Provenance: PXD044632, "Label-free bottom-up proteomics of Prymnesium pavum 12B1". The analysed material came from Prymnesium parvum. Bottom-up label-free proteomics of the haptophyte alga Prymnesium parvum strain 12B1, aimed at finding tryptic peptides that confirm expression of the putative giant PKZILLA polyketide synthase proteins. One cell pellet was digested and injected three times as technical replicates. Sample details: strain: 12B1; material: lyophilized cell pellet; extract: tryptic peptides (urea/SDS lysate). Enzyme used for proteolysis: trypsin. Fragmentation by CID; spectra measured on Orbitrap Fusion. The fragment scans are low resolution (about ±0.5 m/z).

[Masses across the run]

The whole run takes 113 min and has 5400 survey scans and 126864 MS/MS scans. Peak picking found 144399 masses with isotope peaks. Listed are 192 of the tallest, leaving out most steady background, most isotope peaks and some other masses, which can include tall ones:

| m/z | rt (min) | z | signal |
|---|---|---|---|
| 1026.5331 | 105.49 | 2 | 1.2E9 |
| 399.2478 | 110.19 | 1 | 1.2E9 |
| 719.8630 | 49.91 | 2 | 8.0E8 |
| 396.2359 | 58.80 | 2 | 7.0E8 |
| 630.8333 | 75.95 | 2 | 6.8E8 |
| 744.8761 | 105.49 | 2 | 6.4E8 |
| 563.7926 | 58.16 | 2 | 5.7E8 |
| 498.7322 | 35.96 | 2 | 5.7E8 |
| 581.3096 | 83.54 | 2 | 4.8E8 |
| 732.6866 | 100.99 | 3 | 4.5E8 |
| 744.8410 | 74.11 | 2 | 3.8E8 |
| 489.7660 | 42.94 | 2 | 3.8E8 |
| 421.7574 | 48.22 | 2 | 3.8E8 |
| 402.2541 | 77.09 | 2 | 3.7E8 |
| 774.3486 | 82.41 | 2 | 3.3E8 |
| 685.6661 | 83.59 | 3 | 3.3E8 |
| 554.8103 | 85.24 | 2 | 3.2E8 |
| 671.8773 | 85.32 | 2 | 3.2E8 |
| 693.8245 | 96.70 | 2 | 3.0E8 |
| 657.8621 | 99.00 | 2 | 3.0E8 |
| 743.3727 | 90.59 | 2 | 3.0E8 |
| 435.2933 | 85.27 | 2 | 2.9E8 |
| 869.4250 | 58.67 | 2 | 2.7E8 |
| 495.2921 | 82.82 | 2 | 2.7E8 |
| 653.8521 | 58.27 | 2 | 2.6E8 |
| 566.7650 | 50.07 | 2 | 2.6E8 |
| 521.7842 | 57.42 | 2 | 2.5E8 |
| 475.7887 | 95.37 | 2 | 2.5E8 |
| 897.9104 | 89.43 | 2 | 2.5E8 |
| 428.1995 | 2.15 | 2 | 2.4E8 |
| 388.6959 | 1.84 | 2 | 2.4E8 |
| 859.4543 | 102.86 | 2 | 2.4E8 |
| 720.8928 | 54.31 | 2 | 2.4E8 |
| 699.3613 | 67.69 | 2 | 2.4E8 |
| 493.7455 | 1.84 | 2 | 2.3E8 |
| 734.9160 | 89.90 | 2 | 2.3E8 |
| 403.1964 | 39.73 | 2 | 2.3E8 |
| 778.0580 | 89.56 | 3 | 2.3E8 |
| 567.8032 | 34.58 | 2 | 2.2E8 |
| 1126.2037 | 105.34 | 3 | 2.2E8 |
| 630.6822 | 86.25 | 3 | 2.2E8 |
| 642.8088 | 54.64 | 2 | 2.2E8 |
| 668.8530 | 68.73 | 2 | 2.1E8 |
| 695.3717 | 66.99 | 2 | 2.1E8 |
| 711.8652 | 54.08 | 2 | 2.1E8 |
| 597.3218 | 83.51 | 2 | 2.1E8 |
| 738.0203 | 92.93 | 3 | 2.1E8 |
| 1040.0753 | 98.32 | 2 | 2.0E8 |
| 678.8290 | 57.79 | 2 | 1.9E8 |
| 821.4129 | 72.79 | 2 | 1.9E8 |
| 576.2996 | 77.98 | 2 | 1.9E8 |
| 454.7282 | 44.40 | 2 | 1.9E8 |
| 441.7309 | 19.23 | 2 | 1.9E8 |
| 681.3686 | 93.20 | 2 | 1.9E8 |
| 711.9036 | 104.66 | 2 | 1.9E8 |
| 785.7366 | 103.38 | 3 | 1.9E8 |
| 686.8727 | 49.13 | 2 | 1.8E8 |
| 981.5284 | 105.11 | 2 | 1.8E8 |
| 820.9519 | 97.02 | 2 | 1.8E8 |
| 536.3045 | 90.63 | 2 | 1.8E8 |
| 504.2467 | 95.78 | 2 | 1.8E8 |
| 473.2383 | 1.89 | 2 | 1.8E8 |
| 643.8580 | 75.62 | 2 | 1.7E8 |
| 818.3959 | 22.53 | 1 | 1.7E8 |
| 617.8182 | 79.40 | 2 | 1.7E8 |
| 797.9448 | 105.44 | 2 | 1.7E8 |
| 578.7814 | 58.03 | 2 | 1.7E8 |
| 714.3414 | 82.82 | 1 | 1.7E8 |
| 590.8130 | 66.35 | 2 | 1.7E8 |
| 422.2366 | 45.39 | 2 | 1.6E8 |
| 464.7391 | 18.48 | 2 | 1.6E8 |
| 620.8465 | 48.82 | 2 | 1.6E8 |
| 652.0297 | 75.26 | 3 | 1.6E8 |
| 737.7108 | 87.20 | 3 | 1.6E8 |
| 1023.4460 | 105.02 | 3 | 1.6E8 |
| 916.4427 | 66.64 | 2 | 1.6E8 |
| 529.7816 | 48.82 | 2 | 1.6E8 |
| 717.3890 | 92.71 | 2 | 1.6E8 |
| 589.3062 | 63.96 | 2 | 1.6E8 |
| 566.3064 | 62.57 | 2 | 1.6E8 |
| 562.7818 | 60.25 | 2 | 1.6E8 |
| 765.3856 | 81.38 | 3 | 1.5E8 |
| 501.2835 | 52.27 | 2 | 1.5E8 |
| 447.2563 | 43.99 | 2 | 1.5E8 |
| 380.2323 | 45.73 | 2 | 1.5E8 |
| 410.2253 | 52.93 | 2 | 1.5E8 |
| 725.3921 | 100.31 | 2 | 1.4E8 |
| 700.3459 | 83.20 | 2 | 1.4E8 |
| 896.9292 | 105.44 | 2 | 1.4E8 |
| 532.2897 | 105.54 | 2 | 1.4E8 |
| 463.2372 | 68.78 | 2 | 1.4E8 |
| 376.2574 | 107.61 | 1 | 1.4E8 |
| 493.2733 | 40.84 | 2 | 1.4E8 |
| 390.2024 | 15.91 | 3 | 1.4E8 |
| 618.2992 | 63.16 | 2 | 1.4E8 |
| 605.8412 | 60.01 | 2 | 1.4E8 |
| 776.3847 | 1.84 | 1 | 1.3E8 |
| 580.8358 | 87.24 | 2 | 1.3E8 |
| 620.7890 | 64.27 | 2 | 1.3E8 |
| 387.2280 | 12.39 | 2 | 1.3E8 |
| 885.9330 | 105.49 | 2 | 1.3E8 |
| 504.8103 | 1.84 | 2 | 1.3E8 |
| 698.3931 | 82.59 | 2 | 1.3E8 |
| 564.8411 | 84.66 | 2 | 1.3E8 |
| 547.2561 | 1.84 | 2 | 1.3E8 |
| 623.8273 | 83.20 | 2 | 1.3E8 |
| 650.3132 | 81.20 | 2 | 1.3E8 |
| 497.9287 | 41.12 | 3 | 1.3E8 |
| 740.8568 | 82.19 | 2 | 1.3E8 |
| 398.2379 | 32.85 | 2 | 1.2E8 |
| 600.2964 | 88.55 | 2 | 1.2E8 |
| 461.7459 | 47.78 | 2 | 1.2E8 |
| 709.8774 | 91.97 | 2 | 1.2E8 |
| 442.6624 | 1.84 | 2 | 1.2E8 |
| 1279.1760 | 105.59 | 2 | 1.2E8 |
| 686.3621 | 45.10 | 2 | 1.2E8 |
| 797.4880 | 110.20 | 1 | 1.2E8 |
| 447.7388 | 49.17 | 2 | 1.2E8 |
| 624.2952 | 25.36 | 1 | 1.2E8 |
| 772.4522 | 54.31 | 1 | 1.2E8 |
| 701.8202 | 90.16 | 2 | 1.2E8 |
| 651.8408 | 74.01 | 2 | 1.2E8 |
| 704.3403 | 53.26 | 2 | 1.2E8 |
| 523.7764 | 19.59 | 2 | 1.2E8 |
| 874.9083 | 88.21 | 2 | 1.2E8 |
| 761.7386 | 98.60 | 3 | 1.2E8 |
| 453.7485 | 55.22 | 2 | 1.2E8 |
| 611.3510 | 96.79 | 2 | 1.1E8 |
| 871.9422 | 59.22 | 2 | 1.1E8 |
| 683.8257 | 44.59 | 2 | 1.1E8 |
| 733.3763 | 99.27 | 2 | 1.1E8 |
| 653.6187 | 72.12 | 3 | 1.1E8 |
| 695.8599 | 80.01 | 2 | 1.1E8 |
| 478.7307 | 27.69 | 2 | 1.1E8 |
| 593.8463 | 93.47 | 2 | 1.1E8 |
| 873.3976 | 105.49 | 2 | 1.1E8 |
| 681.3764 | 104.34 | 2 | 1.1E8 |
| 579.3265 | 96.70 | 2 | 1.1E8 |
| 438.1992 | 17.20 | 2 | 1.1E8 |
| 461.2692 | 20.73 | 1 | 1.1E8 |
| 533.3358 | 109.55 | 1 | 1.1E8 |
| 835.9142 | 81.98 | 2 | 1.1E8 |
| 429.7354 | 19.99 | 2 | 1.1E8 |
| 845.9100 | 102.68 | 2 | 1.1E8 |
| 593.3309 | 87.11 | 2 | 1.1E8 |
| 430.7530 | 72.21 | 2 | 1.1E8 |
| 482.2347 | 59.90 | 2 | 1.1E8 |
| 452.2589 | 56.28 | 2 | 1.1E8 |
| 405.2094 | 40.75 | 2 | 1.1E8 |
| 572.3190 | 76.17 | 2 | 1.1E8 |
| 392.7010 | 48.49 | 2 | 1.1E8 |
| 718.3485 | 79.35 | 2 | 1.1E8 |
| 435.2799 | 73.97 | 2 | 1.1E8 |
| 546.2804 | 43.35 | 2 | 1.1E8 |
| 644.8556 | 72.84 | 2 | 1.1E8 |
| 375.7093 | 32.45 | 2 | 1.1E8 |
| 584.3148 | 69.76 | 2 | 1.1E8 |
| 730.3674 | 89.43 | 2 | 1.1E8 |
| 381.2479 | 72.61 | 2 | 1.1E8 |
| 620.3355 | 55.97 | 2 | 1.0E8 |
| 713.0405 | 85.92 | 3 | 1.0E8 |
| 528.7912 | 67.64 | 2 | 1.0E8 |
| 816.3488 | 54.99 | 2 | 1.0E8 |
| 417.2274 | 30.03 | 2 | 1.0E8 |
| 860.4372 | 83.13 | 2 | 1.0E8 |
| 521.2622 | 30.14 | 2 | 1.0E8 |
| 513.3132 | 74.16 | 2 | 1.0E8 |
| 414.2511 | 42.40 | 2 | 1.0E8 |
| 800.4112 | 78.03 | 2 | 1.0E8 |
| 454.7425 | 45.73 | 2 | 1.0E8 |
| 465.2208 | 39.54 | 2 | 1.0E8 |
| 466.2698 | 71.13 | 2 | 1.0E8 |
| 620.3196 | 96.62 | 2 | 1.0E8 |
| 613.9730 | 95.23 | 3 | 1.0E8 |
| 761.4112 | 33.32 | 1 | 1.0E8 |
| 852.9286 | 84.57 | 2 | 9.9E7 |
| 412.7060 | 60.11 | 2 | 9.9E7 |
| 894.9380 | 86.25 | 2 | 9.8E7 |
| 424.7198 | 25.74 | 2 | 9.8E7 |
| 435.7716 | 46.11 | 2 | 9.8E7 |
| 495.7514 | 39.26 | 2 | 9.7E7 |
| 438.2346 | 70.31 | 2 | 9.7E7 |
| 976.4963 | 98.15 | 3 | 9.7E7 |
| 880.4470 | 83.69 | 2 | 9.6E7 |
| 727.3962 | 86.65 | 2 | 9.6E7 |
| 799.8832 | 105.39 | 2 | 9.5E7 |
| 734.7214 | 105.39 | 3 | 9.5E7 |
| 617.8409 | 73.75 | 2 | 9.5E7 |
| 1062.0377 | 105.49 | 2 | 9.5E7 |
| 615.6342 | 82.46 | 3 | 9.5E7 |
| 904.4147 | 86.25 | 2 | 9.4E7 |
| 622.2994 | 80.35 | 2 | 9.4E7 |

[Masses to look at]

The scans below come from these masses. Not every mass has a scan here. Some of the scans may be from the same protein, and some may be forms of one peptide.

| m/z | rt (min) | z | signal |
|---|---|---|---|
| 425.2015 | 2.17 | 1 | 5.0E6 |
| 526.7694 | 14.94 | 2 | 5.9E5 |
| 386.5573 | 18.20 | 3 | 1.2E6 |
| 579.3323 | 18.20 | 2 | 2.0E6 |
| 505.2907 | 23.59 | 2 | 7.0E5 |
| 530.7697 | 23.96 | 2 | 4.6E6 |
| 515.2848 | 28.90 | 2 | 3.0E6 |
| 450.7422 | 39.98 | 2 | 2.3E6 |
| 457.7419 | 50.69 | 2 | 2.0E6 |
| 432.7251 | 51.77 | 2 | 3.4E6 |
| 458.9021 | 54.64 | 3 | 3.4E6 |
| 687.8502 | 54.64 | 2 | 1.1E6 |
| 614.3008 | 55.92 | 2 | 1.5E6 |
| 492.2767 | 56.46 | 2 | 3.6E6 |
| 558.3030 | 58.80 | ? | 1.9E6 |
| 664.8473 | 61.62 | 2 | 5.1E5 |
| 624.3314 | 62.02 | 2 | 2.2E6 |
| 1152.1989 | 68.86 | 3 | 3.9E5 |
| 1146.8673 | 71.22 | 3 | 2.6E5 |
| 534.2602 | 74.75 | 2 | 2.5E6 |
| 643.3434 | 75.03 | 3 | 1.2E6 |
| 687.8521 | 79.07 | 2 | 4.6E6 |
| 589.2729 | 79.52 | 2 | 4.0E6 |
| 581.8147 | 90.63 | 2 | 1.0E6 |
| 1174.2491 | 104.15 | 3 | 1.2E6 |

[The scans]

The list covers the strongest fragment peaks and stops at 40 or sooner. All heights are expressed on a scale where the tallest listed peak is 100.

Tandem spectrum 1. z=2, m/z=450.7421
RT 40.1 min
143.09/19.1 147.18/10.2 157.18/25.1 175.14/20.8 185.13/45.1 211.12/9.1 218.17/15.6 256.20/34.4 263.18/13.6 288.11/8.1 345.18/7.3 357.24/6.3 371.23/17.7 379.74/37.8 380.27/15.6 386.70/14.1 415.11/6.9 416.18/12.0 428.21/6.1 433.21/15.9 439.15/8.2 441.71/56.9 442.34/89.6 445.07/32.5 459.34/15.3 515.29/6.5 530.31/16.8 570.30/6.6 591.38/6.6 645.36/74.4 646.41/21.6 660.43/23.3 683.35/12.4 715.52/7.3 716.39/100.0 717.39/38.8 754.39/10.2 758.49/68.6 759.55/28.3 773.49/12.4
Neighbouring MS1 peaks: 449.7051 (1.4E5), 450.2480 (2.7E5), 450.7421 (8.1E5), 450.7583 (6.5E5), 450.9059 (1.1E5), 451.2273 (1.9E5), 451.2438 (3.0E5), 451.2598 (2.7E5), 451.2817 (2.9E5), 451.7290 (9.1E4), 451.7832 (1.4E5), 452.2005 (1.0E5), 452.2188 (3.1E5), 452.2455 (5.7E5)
Peptide candidates:
#1 ALATYYAK | very high
Matched peaks: 716.39 y6 | 645.36 y5 | 441.71 p-H2O²⁺ | 185.13 b2 | 717.39 y6 13C | 256.20 b3 | 157.18 a2 | 646.41 y5 13C | 218.17 y2 | 683.35 b6 | 147.18 y1 | 754.39 b7 | 415.11 y7²⁺ | 357.24 b4

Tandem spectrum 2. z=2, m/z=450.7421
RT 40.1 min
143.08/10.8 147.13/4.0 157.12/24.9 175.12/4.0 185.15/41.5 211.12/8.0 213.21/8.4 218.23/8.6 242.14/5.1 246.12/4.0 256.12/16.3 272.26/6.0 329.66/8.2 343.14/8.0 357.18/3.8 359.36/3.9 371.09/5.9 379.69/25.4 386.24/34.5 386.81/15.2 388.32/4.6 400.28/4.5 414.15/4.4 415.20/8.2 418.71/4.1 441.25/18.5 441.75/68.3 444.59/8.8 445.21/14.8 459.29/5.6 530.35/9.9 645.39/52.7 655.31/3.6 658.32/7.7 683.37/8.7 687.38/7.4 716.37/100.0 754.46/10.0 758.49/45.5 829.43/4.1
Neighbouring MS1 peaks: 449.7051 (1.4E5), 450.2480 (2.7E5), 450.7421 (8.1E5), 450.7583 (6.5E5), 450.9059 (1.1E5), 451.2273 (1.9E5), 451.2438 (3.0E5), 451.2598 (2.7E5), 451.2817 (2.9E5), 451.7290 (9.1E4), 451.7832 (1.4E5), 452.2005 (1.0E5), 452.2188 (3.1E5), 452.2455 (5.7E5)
The same precursor as scan 1 and at about the same time. Shared peaks include scan 1's b4, b6, b7, y1, y2, y5, y6 and y7²⁺.
Peptide candidates:
#1 ALATYYAK | very high
Matched peaks: 716.37 y6 | 441.75 p-H2O²⁺ | 645.39 y5 | 185.15 b2 | 157.12 a2 | 256.12 b3 | 754.46 b7 | 683.37 b6 | 218.23 y2 | 415.20 y7²⁺ | 829.43 y7 | 147.13 y1 | 357.18 b4 | 655.31 a6

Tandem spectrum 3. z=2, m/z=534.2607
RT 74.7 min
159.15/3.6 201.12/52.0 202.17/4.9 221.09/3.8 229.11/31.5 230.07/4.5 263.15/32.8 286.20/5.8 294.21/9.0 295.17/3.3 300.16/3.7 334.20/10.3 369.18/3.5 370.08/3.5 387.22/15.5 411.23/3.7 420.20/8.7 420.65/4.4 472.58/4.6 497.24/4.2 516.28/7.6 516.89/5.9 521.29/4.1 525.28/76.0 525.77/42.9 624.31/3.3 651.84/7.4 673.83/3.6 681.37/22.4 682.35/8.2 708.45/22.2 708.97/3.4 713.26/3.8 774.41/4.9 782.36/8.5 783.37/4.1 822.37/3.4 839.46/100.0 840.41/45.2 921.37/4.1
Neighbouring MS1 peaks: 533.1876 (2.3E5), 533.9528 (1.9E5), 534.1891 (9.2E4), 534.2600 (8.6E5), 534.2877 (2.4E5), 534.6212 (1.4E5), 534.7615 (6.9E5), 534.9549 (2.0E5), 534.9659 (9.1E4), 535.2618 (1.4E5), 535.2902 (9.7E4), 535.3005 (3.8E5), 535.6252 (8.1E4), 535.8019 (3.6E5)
Peptide candidates:
#1 DIGTGC(cam)GLFK | very high
Matched peaks: 839.46 y8 | 525.28 p-H2O²⁺ | 201.12 a2 | 840.41 y8 13C | 229.11 b2 | 681.37 y6 | 387.22 b4 | 294.21 y2 | 420.20 y8²⁺ | 782.36 y7 | 682.35 y6 13C | 286.20 b3 | 774.41 b8 | 783.37 y7 13C | 921.37 b9 | 369.18 b4-H2O | 822.37 y8-NH3 | 624.31 y5

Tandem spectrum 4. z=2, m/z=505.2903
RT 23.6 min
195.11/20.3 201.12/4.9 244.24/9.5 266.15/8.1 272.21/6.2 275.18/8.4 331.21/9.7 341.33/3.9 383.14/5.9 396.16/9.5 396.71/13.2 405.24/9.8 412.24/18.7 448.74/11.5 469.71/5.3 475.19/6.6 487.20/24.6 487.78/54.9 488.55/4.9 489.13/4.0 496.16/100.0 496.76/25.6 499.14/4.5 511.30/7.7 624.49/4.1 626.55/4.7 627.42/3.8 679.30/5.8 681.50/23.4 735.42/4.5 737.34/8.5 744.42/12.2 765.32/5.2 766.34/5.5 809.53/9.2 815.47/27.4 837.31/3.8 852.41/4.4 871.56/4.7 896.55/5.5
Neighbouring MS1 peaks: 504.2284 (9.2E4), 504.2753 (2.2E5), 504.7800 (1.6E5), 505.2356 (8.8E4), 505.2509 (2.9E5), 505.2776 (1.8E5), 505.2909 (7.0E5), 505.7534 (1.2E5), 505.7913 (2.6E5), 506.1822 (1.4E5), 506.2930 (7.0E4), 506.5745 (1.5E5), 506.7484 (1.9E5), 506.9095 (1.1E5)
Peptide candidates:
#1 LSQGLVHAGK | very high
Matched peaks: 496.16 p-H2O²⁺ | 681.50 y7 | 412.24 y4 | 448.74 y9²⁺ | 405.24 y8²⁺ | 809.53 y8 | 275.18 y3 | 511.30 y5 | 896.55 y9 | 201.12 b2 | 735.42 b7 | 624.49 y6 | 341.33 y7²⁺

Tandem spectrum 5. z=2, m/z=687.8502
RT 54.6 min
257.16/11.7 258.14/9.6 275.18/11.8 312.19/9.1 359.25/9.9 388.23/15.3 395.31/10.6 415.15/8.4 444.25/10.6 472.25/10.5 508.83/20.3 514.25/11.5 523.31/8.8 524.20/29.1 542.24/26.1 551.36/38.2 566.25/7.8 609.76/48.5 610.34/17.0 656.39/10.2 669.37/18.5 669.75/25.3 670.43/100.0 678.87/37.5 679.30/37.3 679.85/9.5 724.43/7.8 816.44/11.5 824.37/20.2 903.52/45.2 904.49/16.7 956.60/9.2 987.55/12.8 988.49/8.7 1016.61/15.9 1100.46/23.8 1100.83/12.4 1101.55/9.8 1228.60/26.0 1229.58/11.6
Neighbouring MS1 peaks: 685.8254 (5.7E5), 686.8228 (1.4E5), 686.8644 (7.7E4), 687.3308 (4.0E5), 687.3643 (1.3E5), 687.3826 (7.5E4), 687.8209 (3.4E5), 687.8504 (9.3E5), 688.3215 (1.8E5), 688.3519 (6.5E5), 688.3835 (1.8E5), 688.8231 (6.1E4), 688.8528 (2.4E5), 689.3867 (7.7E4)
Peptide candidates:
#1 GVSDLSQHYLQK | very high
Matched peaks: 670.43 y5-H2O | 609.76 y10²⁺ | 903.52 y7 | 551.36 y4 | 678.87 p-H2O²⁺ | 1228.60 b11 | 1100.46 b10 | 508.83 y8²⁺ | 824.37 b8 | 669.37 b7-H2O | 904.49 y7 13C | 1016.61 y8 | 388.23 y3 | 987.55 b9 | 275.18 y2 | 257.16 y2-H2O | 1229.58 b11 13C | 816.44 y6 | 444.25 a5 | 472.25 b5 | 359.25 b4 | 988.49 b9 13C | 566.25 y9²⁺

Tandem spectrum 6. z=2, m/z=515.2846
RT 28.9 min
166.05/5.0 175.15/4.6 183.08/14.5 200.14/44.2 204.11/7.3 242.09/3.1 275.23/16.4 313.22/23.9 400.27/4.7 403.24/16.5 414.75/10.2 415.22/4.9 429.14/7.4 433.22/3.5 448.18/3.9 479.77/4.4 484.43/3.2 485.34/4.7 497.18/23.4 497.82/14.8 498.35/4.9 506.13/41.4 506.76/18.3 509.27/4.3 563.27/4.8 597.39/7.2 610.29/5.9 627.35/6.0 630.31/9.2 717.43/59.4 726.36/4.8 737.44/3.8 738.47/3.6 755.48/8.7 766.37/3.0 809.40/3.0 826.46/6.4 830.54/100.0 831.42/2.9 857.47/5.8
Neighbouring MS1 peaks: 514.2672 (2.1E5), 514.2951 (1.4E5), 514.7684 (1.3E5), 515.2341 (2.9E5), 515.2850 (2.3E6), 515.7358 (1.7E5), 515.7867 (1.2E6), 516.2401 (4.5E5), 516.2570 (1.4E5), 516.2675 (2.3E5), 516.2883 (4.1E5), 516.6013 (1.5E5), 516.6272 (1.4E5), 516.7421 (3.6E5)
Peptide candidates:
#1 AQLSNIQAGK | very high
Matched peaks: 830.54 y8 | 717.43 y7 | 200.14 b2 | 506.13 p-H2O²⁺ | 313.22 b3 | 497.18 b5-NH3 | 403.24 y4 | 275.23 y3 | 183.08 b2-NH3 | 630.31 y6 | 755.48 b7 | 204.11 y2 | 826.46 b8 | 627.35 b6 | 610.29 b6-NH3 | 400.27 b4 | 479.77 y9²⁺ | 737.44 b7-H2O | 809.40 b8-NH3 | 831.42 y8 13C

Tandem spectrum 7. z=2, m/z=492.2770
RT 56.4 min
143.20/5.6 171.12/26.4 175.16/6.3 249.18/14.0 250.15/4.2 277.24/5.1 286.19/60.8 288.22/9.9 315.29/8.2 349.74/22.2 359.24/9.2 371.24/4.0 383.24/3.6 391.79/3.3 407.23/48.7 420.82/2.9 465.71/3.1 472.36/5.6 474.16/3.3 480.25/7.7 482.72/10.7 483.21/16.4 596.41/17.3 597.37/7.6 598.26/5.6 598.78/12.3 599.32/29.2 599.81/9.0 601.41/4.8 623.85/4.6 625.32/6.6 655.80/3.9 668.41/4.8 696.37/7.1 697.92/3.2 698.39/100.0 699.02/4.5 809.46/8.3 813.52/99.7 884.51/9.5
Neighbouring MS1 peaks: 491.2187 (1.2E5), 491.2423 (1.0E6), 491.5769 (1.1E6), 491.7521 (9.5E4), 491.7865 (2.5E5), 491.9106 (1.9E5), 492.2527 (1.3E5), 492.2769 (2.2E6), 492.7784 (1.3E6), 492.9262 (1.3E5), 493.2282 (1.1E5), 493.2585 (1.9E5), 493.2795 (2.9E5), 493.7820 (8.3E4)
Peptide candidates:
#1 VADPELAIR | very high
Matched peaks: 698.39 y6 | 813.52 y7 | 286.19 b3 | 407.23 y7²⁺ | 171.12 b2 | 349.74 y6²⁺ | 483.21 p-H2O²⁺ | 288.22 y2 | 884.51 y8 | 359.24 y3 | 809.46 b8 | 696.37 b7 | 625.32 b6 | 175.16 y1 | 472.36 y4 | 143.20 a2 | 668.41 a7 | 601.41 y5 | 383.24 b4

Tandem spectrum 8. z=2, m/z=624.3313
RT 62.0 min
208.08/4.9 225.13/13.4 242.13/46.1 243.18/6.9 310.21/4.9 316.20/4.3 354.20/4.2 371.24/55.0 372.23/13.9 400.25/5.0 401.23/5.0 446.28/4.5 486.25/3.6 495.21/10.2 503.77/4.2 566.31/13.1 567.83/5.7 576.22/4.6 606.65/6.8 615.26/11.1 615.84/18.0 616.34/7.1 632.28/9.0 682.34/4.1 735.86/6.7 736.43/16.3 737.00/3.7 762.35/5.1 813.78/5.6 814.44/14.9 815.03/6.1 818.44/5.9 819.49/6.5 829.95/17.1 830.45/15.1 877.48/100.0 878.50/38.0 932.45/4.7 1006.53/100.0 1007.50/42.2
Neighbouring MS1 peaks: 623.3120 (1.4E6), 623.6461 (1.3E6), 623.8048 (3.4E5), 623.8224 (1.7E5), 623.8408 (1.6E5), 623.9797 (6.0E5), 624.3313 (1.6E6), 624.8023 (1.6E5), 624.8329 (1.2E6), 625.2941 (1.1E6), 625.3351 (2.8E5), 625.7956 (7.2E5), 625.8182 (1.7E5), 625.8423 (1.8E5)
Peptide candidates:
#1 LQEPTIANAYK | very high
Matched peaks: 1006.53 y9 | 877.48 y8 | 371.24 b3 | 242.13 b2 | 1007.50 y9 13C | 878.50 y8 13C | 736.43 b7-NH3 | 372.23 b3 13C | 225.13 b2-NH3 | 566.31 y5 | 615.26 p-H2O²⁺ | 495.21 y4 | 567.83 y10²⁺ | 762.35 y7-H2O | 310.21 y2 | 354.20 b3-NH3 | 503.77 y9²⁺ | 682.34 b6

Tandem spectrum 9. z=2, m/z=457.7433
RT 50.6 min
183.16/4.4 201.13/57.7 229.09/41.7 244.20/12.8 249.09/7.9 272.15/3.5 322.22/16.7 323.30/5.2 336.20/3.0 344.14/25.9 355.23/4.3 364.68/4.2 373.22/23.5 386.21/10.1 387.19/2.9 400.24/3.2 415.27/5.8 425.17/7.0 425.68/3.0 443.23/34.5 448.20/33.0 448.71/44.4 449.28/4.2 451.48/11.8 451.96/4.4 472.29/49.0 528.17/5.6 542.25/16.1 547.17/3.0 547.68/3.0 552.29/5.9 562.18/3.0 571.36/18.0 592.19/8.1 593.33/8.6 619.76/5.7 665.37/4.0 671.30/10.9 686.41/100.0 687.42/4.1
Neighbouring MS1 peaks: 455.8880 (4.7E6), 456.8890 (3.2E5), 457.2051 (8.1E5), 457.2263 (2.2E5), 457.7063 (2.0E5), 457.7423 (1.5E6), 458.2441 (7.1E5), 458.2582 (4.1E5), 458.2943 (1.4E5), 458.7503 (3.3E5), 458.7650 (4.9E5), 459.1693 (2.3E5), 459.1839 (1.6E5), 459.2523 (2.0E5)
Peptide candidates:
#1 DLDVVEPK | very high
Matched peaks: 686.41 y6 | 201.13 a2 | 472.29 y4 | 448.71 p-H2O²⁺ | 229.09 b2 | 443.23 b4 | 344.14 b3 | 373.22 y3 | 571.36 y5 | 542.25 b5 | 244.20 y2 | 671.30 b6 | 425.17 b4-H2O | 415.27 a4 | 355.23 y3-H2O | 687.42 y6 13C | 400.24 y7²⁺

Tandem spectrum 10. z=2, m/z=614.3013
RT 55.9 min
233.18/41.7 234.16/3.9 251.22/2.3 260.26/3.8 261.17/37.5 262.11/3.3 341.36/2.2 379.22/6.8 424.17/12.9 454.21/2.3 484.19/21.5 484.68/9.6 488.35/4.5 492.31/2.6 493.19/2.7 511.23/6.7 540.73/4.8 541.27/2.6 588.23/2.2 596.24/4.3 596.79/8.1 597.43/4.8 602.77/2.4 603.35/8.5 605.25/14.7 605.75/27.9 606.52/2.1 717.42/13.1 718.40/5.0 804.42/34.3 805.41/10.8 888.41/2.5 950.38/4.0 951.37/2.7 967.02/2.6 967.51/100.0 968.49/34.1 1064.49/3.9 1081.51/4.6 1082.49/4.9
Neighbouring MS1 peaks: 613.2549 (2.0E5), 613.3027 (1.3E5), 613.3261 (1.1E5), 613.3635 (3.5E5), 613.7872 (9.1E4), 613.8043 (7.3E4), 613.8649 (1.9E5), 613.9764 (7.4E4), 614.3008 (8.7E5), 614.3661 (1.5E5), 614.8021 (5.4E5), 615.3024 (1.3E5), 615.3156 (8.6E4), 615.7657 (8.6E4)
Peptide candidates:
#1 FLYSNDNNIK | very high
Matched peaks: 967.51 y8 | 233.18 a2 | 261.17 b2 | 804.42 y7 | 484.19 y8²⁺ | 605.25 p-H2O²⁺ | 717.42 y6 | 424.17 b3 | 805.41 y7 13C | 603.35 y5 | 511.23 b4 | 718.40 y6 13C | 540.73 y9²⁺ | 597.43 a5 | 1081.51 b9 | 488.35 y4 | 1064.49 b9-NH3 | 260.26 y2 | 493.19 b4-H2O

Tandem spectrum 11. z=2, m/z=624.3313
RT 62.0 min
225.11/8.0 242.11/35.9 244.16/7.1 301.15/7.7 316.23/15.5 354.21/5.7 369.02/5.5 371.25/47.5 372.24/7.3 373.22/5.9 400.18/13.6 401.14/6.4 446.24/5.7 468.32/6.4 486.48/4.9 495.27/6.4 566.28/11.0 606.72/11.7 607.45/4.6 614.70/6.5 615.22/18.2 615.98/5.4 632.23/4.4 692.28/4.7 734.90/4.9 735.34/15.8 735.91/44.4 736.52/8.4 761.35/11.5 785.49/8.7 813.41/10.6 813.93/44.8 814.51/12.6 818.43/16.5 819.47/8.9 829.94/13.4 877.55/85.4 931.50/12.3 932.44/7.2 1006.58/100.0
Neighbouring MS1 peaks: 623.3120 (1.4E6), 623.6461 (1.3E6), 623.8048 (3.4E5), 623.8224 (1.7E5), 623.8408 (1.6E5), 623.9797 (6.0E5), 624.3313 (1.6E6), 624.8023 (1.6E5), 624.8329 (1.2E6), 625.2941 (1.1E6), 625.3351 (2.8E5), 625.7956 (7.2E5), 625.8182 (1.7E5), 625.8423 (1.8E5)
The same precursor as scan 8 and at about the same time. Recurring here: that scan's b2, b3, y4, y5, y8 and y9.
Peptide candidates:
#1 LQEPTIANAYK | very high
Matched peaks: 1006.58 y9 | 877.55 y8 | 371.25 b3 | 242.11 b2 | 615.22 p-H2O²⁺ | 566.28 y5 | 225.11 b2-NH3 | 372.24 b3 13C | 468.32 b4 | 495.27 y4 | 354.21 b3-NH3

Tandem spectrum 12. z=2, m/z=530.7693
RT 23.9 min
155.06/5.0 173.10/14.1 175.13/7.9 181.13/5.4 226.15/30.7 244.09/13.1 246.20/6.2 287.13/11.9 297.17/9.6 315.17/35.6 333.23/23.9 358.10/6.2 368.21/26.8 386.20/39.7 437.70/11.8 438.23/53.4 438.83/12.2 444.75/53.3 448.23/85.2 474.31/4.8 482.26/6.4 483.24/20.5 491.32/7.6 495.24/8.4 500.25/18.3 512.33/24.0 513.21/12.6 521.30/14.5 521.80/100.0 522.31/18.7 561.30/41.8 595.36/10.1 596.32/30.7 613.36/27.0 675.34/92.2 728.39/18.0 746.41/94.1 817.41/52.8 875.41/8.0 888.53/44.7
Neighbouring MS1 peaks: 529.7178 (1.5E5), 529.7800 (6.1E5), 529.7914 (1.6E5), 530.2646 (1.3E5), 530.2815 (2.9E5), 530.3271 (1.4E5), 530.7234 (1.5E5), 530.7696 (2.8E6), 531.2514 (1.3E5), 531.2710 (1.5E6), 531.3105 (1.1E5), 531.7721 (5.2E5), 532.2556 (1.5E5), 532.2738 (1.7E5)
Peptide candidates:
#1 ATAAANIDSAR | very high
Matched peaks: 521.80 p-H2O²⁺ | 746.41 y7 | 675.34 y6 | 448.23 y4 | 444.75 y9²⁺ | 817.41 y8 | 888.53 y9 | 561.30 y5 | 386.20 b5 | 315.17 b4 | 226.15 b3-H2O | 596.32 b7-NH3 | 613.36 b7 | 368.21 b5-H2O | 333.23 y3 | 483.24 b6-NH3 | 500.25 b6 | 728.39 b8 | 173.10 b2 | 244.09 b3 | 287.13 a4 | 595.36 b7-H2O | 297.17 b4-H2O | 495.24 y10²⁺ | 175.13 y1 | 482.26 b6-H2O | 246.20 y2 | 155.06 b2-H2O

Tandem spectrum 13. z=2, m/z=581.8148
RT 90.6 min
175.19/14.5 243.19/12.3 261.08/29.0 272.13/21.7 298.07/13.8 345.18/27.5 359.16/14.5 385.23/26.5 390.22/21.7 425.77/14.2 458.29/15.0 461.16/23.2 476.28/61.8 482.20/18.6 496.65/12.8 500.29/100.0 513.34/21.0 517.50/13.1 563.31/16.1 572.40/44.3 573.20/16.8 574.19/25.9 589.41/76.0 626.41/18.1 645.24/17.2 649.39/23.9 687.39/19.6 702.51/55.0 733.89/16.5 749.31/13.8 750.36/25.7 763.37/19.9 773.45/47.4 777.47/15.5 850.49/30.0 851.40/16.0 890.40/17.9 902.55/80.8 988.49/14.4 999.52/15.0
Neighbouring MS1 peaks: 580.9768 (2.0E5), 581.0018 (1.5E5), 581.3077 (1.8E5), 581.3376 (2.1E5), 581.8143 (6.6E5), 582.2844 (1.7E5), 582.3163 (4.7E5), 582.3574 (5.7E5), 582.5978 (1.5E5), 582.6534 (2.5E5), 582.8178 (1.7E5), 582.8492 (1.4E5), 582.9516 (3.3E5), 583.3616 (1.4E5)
Peptide candidates:
#1 YPEALLMAVR | very high
Matched peaks: 500.29 y9²⁺ | 902.55 y8 | 589.41 y5 | 476.28 y4 | 702.51 y6 | 773.45 y7 | 261.08 b2 | 345.18 y3 | 574.19 b5 | 461.16 b4 | 390.22 b3 | 687.39 b6 | 458.29 y4-H2O | 999.52 y9 | 175.19 y1 | 988.49 b9 | 243.19 b2-H2O

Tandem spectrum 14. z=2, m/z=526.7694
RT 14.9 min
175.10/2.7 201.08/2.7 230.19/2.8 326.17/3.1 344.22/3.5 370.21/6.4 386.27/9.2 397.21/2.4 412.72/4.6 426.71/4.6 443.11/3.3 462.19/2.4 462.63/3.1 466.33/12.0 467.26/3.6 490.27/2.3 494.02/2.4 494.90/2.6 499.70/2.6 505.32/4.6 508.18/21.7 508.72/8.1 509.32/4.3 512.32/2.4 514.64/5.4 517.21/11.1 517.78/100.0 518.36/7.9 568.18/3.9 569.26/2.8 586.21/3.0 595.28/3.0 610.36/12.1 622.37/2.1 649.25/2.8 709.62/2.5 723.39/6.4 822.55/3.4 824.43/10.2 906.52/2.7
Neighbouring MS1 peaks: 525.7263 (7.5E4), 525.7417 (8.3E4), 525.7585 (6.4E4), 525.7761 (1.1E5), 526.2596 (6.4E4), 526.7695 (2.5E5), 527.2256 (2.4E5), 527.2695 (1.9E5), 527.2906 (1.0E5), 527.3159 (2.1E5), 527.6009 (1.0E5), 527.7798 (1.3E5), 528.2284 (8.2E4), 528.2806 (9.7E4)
Peptide candidates:
#1 EVDVSHPAAK | very high
Matched peaks: 517.78 p-H2O²⁺ | 610.36 y6 | 824.43 y8 | 386.27 y4 | 412.72 y8²⁺ | 505.32 y5-H2O | 344.22 b3 | 443.11 b4 | 326.17 b3-H2O | 649.25 b6-H2O | 512.32 b5-H2O

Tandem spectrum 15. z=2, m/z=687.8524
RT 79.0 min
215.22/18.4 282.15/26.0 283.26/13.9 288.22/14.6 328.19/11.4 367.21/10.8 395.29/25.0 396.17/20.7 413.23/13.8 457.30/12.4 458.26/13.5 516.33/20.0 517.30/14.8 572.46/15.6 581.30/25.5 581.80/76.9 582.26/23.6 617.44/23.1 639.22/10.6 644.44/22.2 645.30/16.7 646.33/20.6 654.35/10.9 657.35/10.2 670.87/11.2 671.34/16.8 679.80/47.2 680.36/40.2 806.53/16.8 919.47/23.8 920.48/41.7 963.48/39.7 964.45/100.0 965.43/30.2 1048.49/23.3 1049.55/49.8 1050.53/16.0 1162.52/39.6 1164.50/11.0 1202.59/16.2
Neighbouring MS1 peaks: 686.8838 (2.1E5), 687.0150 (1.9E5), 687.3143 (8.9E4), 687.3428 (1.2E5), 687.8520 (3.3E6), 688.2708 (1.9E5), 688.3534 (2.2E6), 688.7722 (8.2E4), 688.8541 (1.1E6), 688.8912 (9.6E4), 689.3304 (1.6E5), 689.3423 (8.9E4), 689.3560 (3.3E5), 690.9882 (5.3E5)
Peptide candidates:
#1 TLLENC(cam)GADIIR | high
Matched peaks: 679.80 p-NH3²⁺ | 644.44 y6 | 516.33 y4 | 215.22 b2 | 288.22 y2 | 457.30 b4 | 328.19 b3

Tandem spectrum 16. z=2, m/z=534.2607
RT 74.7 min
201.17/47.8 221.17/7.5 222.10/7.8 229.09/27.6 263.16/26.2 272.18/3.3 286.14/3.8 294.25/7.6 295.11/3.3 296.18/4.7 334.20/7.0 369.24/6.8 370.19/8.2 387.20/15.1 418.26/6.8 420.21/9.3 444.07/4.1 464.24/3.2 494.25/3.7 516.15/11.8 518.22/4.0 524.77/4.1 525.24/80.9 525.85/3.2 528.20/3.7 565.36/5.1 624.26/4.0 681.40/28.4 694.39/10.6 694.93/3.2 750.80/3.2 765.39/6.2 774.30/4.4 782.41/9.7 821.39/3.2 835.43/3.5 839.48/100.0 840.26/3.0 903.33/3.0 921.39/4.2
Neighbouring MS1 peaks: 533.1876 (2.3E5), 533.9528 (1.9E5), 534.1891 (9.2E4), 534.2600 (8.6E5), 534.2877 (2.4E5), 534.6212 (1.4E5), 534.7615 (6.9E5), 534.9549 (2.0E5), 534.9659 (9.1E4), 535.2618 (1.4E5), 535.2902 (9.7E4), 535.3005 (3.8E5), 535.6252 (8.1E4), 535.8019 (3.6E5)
Same precursor as scan 3 and at about the same time. Recurring here: that scan's b8, b9, y2, y5, y6, y7, y8 and y8²⁺.
Peptide candidates:
#1 DIGTGC(cam)GLFK | very high
Matched peaks: 839.48 y8 | 525.24 p-H2O²⁺ | 201.17 a2 | 681.40 y6 | 229.09 b2 | 387.20 b4 | 782.41 y7 | 420.21 y8²⁺ | 370.19 b4-NH3 | 294.25 y2 | 369.24 b4-H2O | 765.39 y7-NH3 | 774.30 b8 | 921.39 b9 | 624.26 y5 | 286.14 b3 | 464.24 y4 | 821.39 y8-H2O | 903.33 b9-H2O

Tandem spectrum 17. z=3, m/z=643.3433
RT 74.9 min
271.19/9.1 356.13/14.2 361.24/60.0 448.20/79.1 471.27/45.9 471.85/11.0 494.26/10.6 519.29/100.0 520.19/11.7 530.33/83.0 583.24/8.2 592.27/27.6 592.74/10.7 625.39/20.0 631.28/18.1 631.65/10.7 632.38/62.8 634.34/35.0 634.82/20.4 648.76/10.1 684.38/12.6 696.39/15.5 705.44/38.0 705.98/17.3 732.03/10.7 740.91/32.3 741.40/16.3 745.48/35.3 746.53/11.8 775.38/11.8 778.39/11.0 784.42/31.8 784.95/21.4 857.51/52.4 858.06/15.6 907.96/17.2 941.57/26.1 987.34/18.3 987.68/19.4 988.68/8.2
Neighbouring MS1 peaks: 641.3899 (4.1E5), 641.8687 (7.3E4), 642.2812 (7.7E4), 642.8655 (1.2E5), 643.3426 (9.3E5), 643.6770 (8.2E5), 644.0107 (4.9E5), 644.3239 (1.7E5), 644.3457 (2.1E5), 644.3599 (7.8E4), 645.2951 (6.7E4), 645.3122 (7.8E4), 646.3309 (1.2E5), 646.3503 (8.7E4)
Peptide candidates:
#1 ITGFQTHTTPVLLASGER | very high
Matched peaks: 519.29 y5 | 530.33 b5-NH3 | 448.20 y4 | 632.38 y6 | 361.24 y3 | 857.51 y16²⁺ | 471.27 y9²⁺ | 705.44 b13²⁺ | 745.48 y7 | 740.91 b14²⁺ | 784.42 b15²⁺ | 592.27 b11²⁺ | 941.57 y9 | 907.96 y17²⁺ | 696.39 b13-H2O²⁺ | 746.53 y7 13C | 520.19 y5 13C | 732.03 b14-H2O²⁺ | 494.26 b9²⁺ | 648.76 b12²⁺

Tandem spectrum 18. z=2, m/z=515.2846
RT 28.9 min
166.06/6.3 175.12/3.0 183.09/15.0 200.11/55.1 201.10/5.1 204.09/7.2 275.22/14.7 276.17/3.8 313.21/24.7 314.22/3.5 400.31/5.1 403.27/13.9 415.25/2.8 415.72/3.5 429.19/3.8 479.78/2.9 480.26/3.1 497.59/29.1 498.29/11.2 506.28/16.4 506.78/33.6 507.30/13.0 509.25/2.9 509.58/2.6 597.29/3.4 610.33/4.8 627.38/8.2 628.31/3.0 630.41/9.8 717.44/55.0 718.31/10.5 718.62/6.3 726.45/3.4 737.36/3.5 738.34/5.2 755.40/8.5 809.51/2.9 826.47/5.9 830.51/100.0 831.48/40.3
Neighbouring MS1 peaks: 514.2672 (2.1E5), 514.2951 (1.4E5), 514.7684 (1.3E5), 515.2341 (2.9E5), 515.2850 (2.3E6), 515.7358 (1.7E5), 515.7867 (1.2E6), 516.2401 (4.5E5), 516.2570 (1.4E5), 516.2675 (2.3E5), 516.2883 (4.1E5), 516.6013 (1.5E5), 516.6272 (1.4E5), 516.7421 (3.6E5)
The same precursor as scan 6 and at about the same time. Shared peaks include scan 6's b8, y2, y3, y4, y6, y7, y8 and y9²⁺.
Peptide candidates:
#1 AQLSNIQAGK | very high
Matched peaks: 830.51 y8 | 200.11 b2 | 717.44 y7 | 831.48 y8 13C | 506.78 p-H2O²⁺ | 313.21 b3 | 183.09 b2-NH3 | 275.22 y3 | 403.27 y4 | 498.29 y5-H2O | 718.31 y7 13C | 630.41 y6 | 755.40 b7 | 627.38 b6 | 204.09 y2 | 826.47 b8 | 738.34 b7-NH3 | 400.31 b4 | 610.33 b6-NH3 | 415.72 y8²⁺ | 737.36 b7-H2O | 628.31 b6 13C | 479.78 y9²⁺ | 809.51 b8-NH3

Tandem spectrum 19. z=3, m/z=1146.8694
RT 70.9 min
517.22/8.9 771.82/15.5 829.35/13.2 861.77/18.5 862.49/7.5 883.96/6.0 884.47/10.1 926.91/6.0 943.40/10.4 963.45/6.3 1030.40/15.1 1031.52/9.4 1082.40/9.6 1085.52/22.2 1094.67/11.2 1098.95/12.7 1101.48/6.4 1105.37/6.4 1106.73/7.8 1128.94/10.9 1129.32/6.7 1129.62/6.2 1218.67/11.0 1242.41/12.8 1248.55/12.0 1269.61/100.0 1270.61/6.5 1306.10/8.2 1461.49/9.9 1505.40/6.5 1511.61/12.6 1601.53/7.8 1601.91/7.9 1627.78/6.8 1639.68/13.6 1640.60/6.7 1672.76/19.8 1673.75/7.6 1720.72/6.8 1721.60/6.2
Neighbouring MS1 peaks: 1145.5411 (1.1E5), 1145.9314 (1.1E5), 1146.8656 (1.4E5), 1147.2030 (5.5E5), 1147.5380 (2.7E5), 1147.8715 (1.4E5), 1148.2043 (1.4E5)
Peptide candidates:
#1 LLGLAGEHAPPADEDDAPSAGGGAPAASGGPAGSPSDAK | high
Matched peaks: 1269.61 y15 | 1085.52 b24²⁺ | 1672.76 b17 | 1030.40 y12 | 829.35 y9 | 1098.95 y26²⁺ | 1511.61 y19 | 1248.55 b28²⁺ | 943.40 y11 | 1461.49 b34²⁺ | 1031.52 y12 13C | 517.22 y5 | 1306.10 b30²⁺ | 1673.75 b17 13C | 862.49 b9 | 1270.61 y15 13C | 1101.48 y13 | 883.96 y22²⁺

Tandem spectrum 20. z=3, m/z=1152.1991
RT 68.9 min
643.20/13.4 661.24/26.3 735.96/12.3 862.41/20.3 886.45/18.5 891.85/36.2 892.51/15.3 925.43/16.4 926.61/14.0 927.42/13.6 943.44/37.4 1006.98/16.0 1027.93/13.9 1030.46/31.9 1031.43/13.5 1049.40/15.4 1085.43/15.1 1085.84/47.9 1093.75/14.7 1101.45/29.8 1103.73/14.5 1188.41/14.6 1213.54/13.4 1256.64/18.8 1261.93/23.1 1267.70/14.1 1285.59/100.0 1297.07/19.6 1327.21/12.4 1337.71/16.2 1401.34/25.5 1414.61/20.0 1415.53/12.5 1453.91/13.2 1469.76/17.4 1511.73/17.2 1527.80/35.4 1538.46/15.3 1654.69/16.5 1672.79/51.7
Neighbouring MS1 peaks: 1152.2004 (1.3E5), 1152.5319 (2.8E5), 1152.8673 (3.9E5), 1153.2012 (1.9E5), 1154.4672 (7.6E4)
Peptide candidates:
#1 LLGLAGEHAPPADEDDAPSAGGGAP(ox)AASGGPAGSPSDAK | low
Matched peaks: 1285.59 y15 | 1672.79 b17 | 1085.84 b24²⁺ | 943.44 y11 | 891.85 y22²⁺ | 1527.80 y19 | 1030.46 y12 | 1101.45 y13 | 661.24 y7 | 1401.34 y32²⁺ | 862.41 b9 | 1297.07 y30²⁺ | 1256.64 b28²⁺ | 886.45 y10 | 1469.76 b34²⁺ | 1654.69 b38²⁺ or b17-H2O | 925.43 y11-H2O | 1031.43 y12 13C | 1213.54 b27²⁺ | 643.20 y7-H2O or y15²⁺ | 735.96 y18²⁺

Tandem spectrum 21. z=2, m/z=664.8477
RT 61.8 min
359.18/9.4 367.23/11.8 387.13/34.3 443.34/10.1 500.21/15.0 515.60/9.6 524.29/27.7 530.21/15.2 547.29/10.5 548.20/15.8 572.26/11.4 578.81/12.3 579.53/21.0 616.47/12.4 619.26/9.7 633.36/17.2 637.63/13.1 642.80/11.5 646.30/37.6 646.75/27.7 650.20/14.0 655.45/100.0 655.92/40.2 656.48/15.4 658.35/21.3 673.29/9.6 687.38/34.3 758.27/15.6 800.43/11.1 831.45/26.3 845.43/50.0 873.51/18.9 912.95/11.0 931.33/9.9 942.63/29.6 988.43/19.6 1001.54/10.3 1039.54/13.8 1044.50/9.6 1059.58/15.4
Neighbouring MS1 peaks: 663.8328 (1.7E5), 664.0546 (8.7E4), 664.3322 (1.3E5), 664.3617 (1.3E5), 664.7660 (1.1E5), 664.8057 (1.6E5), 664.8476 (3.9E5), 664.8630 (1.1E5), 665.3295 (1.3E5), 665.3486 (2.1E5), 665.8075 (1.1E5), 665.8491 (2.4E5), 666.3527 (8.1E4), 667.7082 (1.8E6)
Peptide candidates:
#1 GLVTLSAYHPDR | very high
Matched peaks: 655.45 p-H2O²⁺ | 845.43 y7 | 687.38 y5 | 387.13 y3 | 942.63 b9 | 524.29 y4 | 758.27 y6 | 1059.58 y9 | 1039.54 b10

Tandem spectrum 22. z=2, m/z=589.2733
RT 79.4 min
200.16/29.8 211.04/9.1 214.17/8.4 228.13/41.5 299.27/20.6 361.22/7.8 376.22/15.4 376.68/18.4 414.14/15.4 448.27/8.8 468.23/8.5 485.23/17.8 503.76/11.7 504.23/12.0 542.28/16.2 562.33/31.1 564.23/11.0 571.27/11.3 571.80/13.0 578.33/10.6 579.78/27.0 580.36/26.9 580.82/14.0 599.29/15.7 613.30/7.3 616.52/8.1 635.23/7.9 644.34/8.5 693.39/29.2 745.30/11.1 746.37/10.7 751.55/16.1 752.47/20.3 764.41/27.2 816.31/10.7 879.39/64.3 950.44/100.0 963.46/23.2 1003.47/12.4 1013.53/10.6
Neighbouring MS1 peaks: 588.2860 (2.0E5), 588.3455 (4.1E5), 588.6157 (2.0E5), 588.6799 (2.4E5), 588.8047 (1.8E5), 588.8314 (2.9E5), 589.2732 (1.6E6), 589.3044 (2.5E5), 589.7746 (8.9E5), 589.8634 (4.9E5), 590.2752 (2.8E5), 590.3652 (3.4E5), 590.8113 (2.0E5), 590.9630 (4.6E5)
Peptide candidates:
#1 NLADAMNC(cam)LR | very high
Matched peaks: 950.44 y8 | 879.39 y7 | 228.13 b2 | 562.33 y4 | 200.16 a2 | 693.39 y5 | 764.41 y6 | 580.36 p-H2O²⁺ | 299.27 b3 | 485.23 b5 | 599.29 b6-NH3 | 414.14 b4 | 1003.47 b9 | 448.27 y3 | 468.23 b5-NH3

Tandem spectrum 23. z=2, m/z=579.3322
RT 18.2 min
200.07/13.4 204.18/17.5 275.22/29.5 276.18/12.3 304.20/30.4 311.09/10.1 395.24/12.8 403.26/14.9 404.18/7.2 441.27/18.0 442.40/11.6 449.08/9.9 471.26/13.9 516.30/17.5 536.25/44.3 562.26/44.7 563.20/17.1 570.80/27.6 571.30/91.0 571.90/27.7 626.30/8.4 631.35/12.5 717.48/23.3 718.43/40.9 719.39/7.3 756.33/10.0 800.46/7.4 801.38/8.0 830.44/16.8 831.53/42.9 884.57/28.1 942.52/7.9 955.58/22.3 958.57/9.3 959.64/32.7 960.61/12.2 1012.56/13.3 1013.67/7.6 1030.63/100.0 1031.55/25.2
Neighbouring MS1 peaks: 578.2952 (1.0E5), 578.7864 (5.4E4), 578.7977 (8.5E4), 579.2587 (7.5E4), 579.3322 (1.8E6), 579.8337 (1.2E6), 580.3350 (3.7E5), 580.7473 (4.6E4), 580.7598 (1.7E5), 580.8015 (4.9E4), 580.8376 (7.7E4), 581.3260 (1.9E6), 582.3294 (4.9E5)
Against scan 6, this peptide measures about 128.10 Da heavier. Recurring here: that scan's y2, y3, y4, y7 and y8. Shifted by that mass: scan 6's b3 to 441.27 (b4 here).
Peptide candidates:
#1 KAQLSNIQAGK | very high
Matched peaks: 571.30 p-NH3²⁺ | 275.22 y3 | 717.48 y7 | 441.27 b4 | 516.30 y5 | 204.18 y2 | 830.44 y8 | 403.26 y4 | 200.07 b2 | 1012.56 y10-NH3 | 311.09 b3-NH3 | 958.57 y9 | 1013.67 y10-NH3 13C

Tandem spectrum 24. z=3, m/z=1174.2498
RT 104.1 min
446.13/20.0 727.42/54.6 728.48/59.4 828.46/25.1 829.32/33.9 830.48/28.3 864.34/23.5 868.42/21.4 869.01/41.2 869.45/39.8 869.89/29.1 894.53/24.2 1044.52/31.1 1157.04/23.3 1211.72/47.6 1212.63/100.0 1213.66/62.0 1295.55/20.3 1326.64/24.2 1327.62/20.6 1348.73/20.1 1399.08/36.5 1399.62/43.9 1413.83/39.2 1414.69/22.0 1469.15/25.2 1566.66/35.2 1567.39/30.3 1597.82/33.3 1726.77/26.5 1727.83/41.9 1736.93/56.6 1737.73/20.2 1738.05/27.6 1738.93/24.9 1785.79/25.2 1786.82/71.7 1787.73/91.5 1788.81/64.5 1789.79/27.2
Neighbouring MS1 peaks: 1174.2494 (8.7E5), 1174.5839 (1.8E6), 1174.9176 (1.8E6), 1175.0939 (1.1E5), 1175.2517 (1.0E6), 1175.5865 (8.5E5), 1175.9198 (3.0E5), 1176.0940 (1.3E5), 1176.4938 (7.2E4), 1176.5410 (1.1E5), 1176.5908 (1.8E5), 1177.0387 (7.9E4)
Peptide candidates:
#1 DSAKDC(cam)KLDSQTVAVLGVALVAMGEPLGSEMATR picked at isotope +1 | very low
#2 NYNPVSTSAGMGHLEAGVPILSNPASQTPALDVGR | very low
Different peptides fit this precursor.
Matched peaks (first sequence): 1413.83 b28²⁺ | 864.34 y8

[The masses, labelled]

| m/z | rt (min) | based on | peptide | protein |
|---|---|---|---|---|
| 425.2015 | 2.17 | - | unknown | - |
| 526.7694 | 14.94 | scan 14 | EVDVSHPAAK | T-complex protein 1 subunit gamma (A0AB34IXD6) |
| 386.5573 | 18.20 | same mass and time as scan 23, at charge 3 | KAQLSNIQAGK | T-complex protein 1 subunit gamma (A0AB34IXD6) |
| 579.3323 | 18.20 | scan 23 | KAQLSNIQAGK | T-complex protein 1 subunit gamma (A0AB34IXD6) |
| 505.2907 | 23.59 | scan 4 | LSQGLVHAGK | 26S proteasome non-ATPase regulatory subunit 2 homolog (A0AB34J3F8) |
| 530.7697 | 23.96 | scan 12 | ATAAANIDSAR | 26S proteasome non-ATPase regulatory subunit 2 homolog (A0AB34J3F8) |
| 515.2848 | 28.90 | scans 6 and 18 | AQLSNIQAGK | T-complex protein 1 subunit gamma (A0AB34IXD6) |
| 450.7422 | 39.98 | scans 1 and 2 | ALATYYAK | 26S proteasome non-ATPase regulatory subunit 2 homolog (A0AB34J3F8) |
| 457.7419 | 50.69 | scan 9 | DLDVVEPK | 26S proteasome non-ATPase regulatory subunit 2 homolog (A0AB34J3F8) |
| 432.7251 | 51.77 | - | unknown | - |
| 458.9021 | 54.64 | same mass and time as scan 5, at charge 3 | GVSDLSQHYLQK | T-complex protein 1 subunit gamma (A0AB34IXD6) |
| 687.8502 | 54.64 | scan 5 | GVSDLSQHYLQK | T-complex protein 1 subunit gamma (A0AB34IXD6) |
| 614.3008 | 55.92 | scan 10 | FLYSNDNNIK | 26S proteasome non-ATPase regulatory subunit 2 homolog (A0AB34J3F8) |
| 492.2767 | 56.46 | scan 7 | VADPELAIR | 26S proteasome non-ATPase regulatory subunit 2 homolog (A0AB34J3F8) |
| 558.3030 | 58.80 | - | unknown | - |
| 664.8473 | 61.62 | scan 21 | GLVTLSAYHPDR | 26S proteasome non-ATPase regulatory subunit 2 homolog (A0AB34J3F8) |
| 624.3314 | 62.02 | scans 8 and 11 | LQEPTIANAYK | T-complex protein 1 subunit gamma (A0AB34IXD6) |
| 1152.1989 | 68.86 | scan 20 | LLGLAGEHAPPADEDDAPSAGGGAP(ox)AASGGPAGSPSDAK (only a guess) | 26S proteasome non-ATPase regulatory subunit 2 homolog (A0AB34J3F8), if the peptide is right |
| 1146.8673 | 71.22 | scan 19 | LLGLAGEHAPPADEDDAPSAGGGAPAASGGPAGSPSDAK | 26S proteasome non-ATPase regulatory subunit 2 homolog (A0AB34J3F8) |
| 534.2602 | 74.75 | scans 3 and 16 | DIGTGC(cam)GLFK | T-complex protein 1 subunit gamma (A0AB34IXD6) |
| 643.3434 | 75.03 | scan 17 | ITGFQTHTTPVLLASGER | 26S proteasome non-ATPase regulatory subunit 2 homolog (A0AB34J3F8) |
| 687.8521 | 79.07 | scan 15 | TLLENC(cam)GADIIR | T-complex protein 1 subunit gamma (A0AB34IXD6) |
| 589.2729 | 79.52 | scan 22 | NLADAMNC(cam)LR | T-complex protein 1 subunit gamma (A0AB34IXD6) |
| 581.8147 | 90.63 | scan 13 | YPEALLMAVR | 26S proteasome non-ATPase regulatory subunit 2 homolog (A0AB34J3F8) |
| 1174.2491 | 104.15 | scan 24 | DSAKDC(cam)KLDSQTVAVLGVALVAMGEPLGSEMATR picked at isotope +1 (only a guess) | 26S proteasome non-ATPase regulatory subunit 2 homolog (A0AB34J3F8), if the peptide is right |

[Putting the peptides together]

- Scans 1, 2, 4, 7, 9, 10, 12, 13, 17, 19 and 21: 10 peptides of 26S proteasome non-ATPase regulatory subunit 2 homolog (AB1Y20_005134, A0AB34J3F8). These scans cover residues 47-55, 258-267, 326-333, 347-357, 420-429, 602-640, 749-756, 766-787 and 864-881 of its 930 residues. Scans 20 and 24 may belong here too.
- Scans 3, 5, 6, 8, 11, 14, 15, 16, 18, 22 and 23: 8 peptides of T-complex protein 1 subunit gamma (AB1Y20_007381, A0AB34IXD6). These scans cover residues 23-33, 71-80, 297-308, 344-353, 392-401, 430-440 and 452-463 of its 549 residues.